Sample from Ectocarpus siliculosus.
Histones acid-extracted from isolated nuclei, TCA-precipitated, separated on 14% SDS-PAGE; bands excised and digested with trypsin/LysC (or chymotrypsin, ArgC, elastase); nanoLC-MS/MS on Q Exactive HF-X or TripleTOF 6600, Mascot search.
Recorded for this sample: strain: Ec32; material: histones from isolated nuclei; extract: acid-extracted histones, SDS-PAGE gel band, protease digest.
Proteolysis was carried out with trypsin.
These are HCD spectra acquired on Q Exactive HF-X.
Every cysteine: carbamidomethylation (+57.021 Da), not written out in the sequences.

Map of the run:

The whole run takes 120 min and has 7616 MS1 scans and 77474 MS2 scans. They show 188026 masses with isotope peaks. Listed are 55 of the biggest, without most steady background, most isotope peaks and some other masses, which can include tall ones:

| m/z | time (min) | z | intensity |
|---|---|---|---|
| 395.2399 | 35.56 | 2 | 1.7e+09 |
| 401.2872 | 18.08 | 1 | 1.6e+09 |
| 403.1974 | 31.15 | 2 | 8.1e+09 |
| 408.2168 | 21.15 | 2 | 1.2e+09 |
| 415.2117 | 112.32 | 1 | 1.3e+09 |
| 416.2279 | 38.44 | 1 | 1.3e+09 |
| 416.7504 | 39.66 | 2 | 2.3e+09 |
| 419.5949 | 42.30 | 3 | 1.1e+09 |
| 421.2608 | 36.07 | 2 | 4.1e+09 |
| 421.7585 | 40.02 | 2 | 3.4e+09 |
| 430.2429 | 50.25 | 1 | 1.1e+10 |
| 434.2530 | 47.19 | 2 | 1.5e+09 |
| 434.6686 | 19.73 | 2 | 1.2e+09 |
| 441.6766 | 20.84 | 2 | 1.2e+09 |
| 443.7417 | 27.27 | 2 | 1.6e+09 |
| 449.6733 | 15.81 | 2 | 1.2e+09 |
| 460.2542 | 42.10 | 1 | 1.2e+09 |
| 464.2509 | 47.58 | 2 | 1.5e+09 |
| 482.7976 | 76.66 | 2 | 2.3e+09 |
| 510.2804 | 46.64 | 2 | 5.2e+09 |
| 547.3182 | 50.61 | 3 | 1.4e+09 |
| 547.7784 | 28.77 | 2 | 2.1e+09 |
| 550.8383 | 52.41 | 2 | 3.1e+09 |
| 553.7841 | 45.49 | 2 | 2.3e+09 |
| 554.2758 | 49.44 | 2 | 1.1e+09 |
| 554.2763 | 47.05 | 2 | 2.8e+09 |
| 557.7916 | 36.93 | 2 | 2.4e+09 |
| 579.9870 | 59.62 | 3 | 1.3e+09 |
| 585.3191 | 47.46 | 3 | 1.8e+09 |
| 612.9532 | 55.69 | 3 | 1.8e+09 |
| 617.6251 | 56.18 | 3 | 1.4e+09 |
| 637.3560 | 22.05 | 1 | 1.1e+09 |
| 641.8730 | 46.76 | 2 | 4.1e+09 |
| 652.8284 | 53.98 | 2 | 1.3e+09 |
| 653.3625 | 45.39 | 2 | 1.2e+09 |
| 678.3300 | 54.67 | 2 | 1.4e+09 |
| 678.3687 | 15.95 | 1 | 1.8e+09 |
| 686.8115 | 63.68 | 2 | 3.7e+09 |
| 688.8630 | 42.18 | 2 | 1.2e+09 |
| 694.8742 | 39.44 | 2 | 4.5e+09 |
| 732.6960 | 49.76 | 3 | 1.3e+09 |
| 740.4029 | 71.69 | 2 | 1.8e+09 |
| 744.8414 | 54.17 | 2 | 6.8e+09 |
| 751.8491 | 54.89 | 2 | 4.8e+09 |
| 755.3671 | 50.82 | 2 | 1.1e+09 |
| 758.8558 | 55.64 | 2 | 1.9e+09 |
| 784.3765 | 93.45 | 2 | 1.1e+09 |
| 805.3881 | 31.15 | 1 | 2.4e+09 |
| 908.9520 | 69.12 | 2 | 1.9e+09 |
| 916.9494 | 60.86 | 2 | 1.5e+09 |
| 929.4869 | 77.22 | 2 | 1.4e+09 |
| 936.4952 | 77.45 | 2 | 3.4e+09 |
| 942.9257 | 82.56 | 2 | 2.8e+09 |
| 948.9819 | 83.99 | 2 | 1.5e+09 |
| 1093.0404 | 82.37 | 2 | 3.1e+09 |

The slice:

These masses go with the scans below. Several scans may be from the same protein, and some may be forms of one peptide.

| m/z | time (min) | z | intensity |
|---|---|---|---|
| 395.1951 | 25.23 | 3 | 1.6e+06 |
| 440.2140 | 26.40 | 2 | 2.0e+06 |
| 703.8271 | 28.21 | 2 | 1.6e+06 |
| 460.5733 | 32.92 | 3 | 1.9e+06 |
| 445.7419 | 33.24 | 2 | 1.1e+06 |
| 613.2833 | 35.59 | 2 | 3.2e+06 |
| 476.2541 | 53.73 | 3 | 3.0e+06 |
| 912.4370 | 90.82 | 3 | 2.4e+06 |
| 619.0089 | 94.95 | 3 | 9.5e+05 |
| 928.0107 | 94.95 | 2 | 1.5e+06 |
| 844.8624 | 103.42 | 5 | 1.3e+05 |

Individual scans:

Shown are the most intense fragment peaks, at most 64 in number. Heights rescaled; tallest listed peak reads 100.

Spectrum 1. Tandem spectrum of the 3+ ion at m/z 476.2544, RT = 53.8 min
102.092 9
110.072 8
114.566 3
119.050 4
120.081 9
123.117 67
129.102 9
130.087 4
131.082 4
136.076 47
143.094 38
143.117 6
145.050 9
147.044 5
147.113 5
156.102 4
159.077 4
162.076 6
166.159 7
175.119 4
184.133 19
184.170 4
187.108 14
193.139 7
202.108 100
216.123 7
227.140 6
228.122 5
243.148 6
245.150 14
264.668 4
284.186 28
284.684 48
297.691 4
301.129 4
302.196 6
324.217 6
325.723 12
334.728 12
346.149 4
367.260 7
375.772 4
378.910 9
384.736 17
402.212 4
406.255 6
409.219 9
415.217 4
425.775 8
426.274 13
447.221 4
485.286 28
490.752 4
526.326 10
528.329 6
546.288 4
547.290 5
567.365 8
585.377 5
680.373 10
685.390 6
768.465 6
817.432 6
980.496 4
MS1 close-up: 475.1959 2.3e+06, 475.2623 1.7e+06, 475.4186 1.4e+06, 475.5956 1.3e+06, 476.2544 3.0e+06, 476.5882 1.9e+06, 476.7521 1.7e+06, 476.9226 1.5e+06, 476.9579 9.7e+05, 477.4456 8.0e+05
Annotated peaks: y_1 = 175.12; y_6 = 680.37; y_7 = 817.43; y_7^2+ = 409.22; y_8 = 980.50; y_8^2+ = 490.75; y_9^2+ = 547.29; imm. H = 110.07; imm. F = 120.08; imm. Y = 136.08
Interpretation: YGIIYHSTFIGR [90%]
Source protein: Nucleolar protein 56 (Esi_0102_0080, D7FGY0)

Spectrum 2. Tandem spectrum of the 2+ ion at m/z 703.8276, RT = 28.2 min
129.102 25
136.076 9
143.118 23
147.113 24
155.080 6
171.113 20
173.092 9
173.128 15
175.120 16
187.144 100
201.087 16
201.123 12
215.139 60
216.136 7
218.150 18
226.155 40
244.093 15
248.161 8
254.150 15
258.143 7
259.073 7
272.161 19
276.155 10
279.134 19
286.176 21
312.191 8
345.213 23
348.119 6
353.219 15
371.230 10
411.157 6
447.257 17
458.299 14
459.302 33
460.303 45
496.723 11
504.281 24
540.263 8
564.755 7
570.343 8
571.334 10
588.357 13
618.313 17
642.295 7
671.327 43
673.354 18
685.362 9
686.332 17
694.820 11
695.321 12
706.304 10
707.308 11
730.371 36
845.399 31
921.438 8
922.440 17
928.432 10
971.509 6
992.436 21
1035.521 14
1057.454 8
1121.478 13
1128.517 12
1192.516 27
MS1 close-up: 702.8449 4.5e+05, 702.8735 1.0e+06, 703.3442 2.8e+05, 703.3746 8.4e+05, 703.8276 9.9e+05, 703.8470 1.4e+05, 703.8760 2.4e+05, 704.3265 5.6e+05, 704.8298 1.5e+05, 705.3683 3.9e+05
Annotated peaks: y_1 = 147.11; y_2 = 218.15; y_4 = 447.26; y_6 = 673.35; y_7 = 730.37; y_8 = 845.40; y_9 = 992.44; y_9^2+ = 496.72; y_10 = 1121.48; y_11 = 1192.52; b_2 = 215.14; b_3 = 286.18; y_1-H2O = 129.10; y_2-NH3 = 201.12; y_9-CH4SO = 928.43; y_11-CH4SO = 1128.52; a_2 = 187.14; precursor-H2O^2+ = 694.82; precursor-NH3^2+ = 695.32
Interpretation: TLAEM(+15.99)DGPETQAK [99%]
Source protein: Proline iminopeptidase (Esi_0139_0013, D7FJZ2)
Further peaks fit a co-eluting peptide: AVTVISKPM(+15.99)ADEK, 2+, precursor 702.87. Ions: b_2 = 171.11; b_3 = 272.16; y_2 = 276.16; b_4 = 371.23; y_6 = 706.30; y_8 = 921.44

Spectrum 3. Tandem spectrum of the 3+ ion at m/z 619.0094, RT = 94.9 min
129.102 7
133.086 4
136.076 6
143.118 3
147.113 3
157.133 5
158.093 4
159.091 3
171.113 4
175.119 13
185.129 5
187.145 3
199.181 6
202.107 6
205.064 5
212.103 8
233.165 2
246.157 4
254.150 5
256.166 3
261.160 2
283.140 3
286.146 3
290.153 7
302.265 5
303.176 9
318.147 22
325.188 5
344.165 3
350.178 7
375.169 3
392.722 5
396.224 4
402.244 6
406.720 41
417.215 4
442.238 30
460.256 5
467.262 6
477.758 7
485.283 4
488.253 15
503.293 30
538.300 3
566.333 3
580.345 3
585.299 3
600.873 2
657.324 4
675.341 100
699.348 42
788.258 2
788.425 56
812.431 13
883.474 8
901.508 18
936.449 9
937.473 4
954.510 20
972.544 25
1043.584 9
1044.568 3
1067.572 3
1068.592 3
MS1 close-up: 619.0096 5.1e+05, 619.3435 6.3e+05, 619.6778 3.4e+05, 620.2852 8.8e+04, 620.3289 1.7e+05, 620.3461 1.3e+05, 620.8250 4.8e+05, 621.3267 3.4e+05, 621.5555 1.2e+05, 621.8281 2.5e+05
Annotated peaks: y_1 = 175.12; y_2 = 246.16; y_3 = 303.18; y_4 = 402.24; y_5 = 503.29; y_7 = 675.34; y_8 = 788.43; y_9 = 901.51; y_10 = 972.54; y_11 = 1043.58; b_2 = 205.06; b_3 = 318.15; b_4 = 417.22; b_5 = 488.25; b_6 = 585.30; b_7 = 699.35; b_8 = 812.43; b_9 = 883.47; b_10 = 954.51; y_1-NH3 = 158.09; y_3-NH3 = 286.15; y_5-H2O = 485.28; y_7-H2O = 657.32; b_3-CH4SO = 254.15; b_10-NH3 = 937.47; a_3 = 290.15; a_5 = 460.26; int. GI-CO = 143.12; int. LA-CO = 157.13; int. GI = 171.11; int. LA = 185.13; int. PN = 212.10; int. LAA = 256.17; int. APN = 283.14; int. PNL = 325.19; int. APNL = 396.22; int. PNLAA = 467.26; int. PNLAAL = 580.35
Interpretation: M(+15.99)GIVAPNLAALIGDTVGAR [99%]
Source protein: Nucleolar protein 56 (Esi_0102_0080, D7FGY0)

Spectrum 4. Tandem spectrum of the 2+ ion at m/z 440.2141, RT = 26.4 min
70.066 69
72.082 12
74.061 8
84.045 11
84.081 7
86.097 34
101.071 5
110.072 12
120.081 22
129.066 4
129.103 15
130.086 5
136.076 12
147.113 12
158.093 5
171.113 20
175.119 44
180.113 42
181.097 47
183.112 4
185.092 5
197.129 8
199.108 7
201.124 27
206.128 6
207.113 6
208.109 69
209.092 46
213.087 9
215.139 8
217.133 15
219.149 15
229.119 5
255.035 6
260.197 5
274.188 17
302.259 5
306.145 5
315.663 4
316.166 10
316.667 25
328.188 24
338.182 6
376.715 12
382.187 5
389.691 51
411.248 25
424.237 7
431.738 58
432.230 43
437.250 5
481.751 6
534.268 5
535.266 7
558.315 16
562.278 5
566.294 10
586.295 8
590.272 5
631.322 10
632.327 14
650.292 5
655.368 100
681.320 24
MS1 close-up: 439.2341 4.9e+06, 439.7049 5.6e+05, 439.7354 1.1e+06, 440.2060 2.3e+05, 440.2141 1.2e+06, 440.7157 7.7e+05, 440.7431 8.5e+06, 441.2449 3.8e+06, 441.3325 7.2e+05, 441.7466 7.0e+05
Annotated peaks: y_1 = 175.12; y_2 = 338.18; y_3 = 437.25; y_4 = 566.29; y_5 = 681.32; y_6^2+ = 389.69; b_2 = 199.11; y_1-NH3 = 158.09; b_2-H2O = 181.10; a_1 = 74.06; a_2 = 171.11; imm. P = 70.07; imm. V = 72.08; imm. E-H2O = 84.05; imm. Y = 136.08
Interpretation: TPDEVYR [99%]
Source protein: Proline iminopeptidase (Esi_0139_0013, D7FJZ2)

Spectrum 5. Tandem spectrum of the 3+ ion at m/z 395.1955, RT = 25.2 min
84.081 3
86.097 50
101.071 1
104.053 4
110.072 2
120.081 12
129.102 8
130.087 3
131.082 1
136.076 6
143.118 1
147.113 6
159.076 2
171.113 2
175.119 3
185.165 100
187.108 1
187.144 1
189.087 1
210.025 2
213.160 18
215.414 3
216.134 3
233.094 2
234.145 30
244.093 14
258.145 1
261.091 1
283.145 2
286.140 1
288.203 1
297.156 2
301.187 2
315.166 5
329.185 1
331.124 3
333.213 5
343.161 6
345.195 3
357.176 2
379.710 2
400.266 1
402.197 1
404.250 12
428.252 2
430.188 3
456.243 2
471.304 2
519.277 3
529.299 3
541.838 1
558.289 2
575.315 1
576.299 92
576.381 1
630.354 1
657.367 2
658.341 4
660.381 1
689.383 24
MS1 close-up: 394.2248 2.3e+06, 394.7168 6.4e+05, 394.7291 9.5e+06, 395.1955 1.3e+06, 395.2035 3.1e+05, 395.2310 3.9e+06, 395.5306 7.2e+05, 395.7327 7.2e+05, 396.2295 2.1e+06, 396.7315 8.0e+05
Annotated peaks: y_1 = 147.11; y_3 = 400.27; y_4 = 471.30; y_6 = 657.37; y_6^2+ = 329.19; y_7^2+ = 379.71; y_1-H2O = 129.10; y_1-NH3 = 130.09; a_2 = 283.15; imm. K-NH3 = 84.08; imm. F = 120.08; imm. Y = 136.08
Interpretation: FYDTGEAPRK [90%]
Source protein: Nucleolar protein 56 (Esi_0102_0080, D7FGY0)
Further peaks fit a co-eluting peptide: VIGDAVSK, 2+, precursor 394.73. Ions: b_2 = 213.16; y_2 = 234.15; y_3 = 333.21; y_4 = 404.25; b_5 = 456.24; y_5 = 519.28; y_6 = 576.30; y_7 = 689.38

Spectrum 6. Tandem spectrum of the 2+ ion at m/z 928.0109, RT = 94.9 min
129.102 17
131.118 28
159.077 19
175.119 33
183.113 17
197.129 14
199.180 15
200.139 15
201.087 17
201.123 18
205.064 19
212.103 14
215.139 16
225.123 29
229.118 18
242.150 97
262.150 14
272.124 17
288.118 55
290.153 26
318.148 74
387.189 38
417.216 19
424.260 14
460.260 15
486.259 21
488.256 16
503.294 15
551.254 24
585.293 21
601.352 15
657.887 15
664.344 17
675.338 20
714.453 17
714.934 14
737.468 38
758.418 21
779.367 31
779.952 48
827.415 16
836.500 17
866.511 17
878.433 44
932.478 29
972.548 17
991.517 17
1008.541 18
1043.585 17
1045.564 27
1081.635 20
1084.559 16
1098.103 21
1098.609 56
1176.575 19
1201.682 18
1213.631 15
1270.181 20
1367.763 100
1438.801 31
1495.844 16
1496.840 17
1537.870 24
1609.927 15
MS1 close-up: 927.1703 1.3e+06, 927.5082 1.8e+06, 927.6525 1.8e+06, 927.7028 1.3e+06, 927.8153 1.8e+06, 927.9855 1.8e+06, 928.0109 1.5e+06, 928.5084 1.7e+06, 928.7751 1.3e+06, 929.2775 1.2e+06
The same neutral mass as scan 3, in a different charge state and at about the same time. Recurring here: scan 3's b_3, b_4, b_5, y_1, y_5, y_7, y_10 and y_11.
Annotated peaks: y_1 = 175.12; y_5 = 503.29; y_7 = 675.34; y_10 = 972.55; y_11 = 1043.59; y_14 = 1367.76; y_15 = 1438.80; y_16 = 1537.87; b_2 = 205.06; b_3 = 318.15; b_4 = 417.22; b_5 = 488.26; a_3 = 290.15; a_5 = 460.26; int. IGDT = 387.19
Interpretation: M(+15.99)GIVAPNLAALIGDTVGAR [99%]
Source protein: Nucleolar protein 56 (Esi_0102_0080, D7FGY0)

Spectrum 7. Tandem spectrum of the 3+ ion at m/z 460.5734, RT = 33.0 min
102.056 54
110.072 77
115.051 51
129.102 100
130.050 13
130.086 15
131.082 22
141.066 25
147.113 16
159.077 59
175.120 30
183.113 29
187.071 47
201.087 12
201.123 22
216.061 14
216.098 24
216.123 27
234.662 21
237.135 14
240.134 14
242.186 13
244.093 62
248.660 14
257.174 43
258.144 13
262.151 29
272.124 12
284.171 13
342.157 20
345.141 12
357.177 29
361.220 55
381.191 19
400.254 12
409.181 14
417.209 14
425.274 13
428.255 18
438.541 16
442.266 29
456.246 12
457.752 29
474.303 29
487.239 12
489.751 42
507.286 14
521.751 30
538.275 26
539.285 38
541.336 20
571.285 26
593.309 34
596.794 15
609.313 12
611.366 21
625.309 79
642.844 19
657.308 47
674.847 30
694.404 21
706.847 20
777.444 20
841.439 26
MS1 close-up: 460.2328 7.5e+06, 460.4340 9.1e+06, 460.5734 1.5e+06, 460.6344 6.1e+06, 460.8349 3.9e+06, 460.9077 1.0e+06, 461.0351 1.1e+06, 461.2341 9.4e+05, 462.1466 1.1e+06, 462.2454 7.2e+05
Annotated peaks: y_1 = 147.11; y_2 = 284.17; y_7 = 841.44; b_3 = 342.16; b_5 = 538.28; b_6 = 609.31; y_1-H2O = 129.10; y_1-NH3 = 130.09; y_5-NH3 = 625.31; y_10-NH3^2+ = 539.29; imm. H = 110.07
Interpretation: HFGPVAQATWHK as its M+1 isotope [55%]; alternatively another sequence or form [45%]
Source protein: Uncharacterized protein (Esi_0402_0011, D7G0H2), if the peptide is right

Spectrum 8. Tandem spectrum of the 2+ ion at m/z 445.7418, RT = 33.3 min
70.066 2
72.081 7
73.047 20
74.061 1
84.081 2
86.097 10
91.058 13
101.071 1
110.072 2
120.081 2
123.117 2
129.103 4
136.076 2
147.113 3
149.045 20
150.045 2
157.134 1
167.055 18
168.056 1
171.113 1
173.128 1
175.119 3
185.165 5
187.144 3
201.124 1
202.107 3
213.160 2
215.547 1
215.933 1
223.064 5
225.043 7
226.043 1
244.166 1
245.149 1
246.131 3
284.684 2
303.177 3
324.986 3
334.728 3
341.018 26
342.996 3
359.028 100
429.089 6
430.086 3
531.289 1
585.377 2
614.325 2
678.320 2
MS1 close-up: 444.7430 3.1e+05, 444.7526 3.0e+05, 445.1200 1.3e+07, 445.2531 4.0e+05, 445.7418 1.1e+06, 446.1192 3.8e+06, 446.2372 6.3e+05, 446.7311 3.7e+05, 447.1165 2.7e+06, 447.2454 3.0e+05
Annotated peaks: y_1 = 175.12; y_2 = 303.18; y_4 = 531.29; y_5 = 678.32; b_2 = 213.16; y_5-CH4SO = 614.33; a_2 = 185.17; imm. V = 72.08; imm. L/I = 86.10; imm. Q = 101.07
Interpretation: VIM(+15.99)LDQR [50%]; alternatively another sequence or form [50%]
Source protein: Proline iminopeptidase (Esi_0139_0013, D7FJZ2), if the peptide is right

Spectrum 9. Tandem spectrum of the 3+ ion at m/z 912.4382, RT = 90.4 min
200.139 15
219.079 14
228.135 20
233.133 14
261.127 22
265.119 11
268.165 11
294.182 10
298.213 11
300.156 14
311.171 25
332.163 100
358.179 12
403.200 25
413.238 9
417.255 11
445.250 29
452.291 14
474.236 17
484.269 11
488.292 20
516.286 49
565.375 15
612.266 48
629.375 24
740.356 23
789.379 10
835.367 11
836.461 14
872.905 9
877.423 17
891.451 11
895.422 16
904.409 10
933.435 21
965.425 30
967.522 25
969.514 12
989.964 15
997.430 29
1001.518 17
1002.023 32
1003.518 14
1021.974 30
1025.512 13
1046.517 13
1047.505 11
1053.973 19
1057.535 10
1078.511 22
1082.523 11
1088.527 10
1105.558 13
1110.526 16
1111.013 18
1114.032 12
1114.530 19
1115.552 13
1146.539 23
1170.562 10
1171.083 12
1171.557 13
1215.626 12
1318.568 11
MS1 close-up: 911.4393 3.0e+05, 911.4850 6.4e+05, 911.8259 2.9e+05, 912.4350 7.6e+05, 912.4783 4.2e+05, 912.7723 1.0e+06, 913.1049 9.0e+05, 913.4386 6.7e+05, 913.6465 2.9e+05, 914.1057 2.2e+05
Annotated peaks: nothing assigned
Interpretation: unassigned

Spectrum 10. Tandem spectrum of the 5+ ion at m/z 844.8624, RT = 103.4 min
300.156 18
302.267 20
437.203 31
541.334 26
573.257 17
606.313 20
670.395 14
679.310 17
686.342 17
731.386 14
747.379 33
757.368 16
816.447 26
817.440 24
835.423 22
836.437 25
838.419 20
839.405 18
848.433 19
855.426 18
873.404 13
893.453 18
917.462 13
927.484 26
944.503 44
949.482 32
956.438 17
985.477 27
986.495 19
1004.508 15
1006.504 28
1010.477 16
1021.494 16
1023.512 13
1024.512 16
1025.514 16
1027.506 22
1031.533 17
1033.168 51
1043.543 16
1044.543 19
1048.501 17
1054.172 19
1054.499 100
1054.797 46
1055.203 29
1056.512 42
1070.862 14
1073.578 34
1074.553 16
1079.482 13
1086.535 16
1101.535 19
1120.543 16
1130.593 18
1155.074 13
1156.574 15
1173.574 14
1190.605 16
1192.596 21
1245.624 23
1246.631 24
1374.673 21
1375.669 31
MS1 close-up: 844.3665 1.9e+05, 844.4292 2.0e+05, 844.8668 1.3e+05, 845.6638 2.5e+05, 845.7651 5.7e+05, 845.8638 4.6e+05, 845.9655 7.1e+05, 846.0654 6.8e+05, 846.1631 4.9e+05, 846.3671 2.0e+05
Annotated peaks: nothing assigned
Interpretation: not identified

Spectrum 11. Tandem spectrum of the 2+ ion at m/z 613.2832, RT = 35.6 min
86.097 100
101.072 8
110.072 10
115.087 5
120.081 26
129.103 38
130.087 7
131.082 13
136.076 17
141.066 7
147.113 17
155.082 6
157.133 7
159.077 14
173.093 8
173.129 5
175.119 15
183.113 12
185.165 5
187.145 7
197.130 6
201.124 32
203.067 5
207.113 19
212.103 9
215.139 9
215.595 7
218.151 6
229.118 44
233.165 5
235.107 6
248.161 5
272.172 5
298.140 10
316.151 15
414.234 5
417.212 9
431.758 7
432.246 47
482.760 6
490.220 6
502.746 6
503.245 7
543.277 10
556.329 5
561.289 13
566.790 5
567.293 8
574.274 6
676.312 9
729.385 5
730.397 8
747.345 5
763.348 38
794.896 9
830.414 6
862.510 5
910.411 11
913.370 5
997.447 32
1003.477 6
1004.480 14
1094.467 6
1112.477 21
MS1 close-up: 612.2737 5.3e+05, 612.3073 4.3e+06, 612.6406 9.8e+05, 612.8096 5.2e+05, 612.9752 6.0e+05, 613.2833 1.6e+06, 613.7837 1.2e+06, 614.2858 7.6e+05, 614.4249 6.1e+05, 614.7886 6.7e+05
Annotated peaks: y_1 = 147.11; y_2 = 248.16; y_4 = 432.25; y_5 = 561.29; y_6 = 676.31; y_7 = 763.35; y_8 = 910.41; y_9 = 997.45; y_10 = 1112.48; b_2 = 229.12; b_3 = 316.15; y_1-H2O = 129.10; y_1-NH3 = 130.09; y_4-H2O = 414.23; y_5-H2O = 543.28; y_9-H2O^2+ = 490.22; y_10-H2O = 1094.47; b_3-H2O = 298.14; a_2 = 201.12; int. DS = 203.07; int. SF-CO = 207.11; int. SF = 235.11; imm. L/I = 86.10; imm. F = 120.08
Interpretation: IDSFSDEPSTK [99%]
Source protein: Nucleolar protein 56 (Esi_0102_0080, D7FGY0)

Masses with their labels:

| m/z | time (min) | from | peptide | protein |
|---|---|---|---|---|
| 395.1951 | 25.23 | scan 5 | FYDTGEAPRK | Nucleolar protein 56 (D7FGY0) |
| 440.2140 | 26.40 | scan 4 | TPDEVYR | Proline iminopeptidase (D7FJZ2) |
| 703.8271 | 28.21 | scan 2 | TLAEM(+15.99)DGPETQAK | Proline iminopeptidase (D7FJZ2) |
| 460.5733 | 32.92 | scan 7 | HFGPVAQATWHK as its M+1 isotope (uncertain) | Uncharacterized protein (D7G0H2), if the peptide is right |
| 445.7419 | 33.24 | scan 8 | VIM(+15.99)LDQR (uncertain) | Proline iminopeptidase (D7FJZ2), if the peptide is right |
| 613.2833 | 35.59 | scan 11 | IDSFSDEPSTK | Nucleolar protein 56 (D7FGY0) |
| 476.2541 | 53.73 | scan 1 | YGIIYHSTFIGR | Nucleolar protein 56 (D7FGY0) |
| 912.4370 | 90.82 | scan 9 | unassigned | - |
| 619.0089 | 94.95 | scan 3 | M(+15.99)GIVAPNLAALIGDTVGAR | Nucleolar protein 56 (D7FGY0) |
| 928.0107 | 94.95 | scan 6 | M(+15.99)GIVAPNLAALIGDTVGAR | Nucleolar protein 56 (D7FGY0) |
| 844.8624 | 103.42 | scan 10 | unassigned | - |

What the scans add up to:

- Scans 1, 3, 5, 6 and 11: 4 peptides of Nucleolar protein 56 (Esi_0102_0080, D7FGY0). These scans cover residues 292-310, 351-362, 385-395 and 410-419 of its 484 residues.
- Scans 2 and 4: 2 peptides of Proline iminopeptidase (Esi_0139_0013, D7FJZ2). These scans cover residues 211-223 and 289-295 of its 557 residues. Scan 8 may belong here too.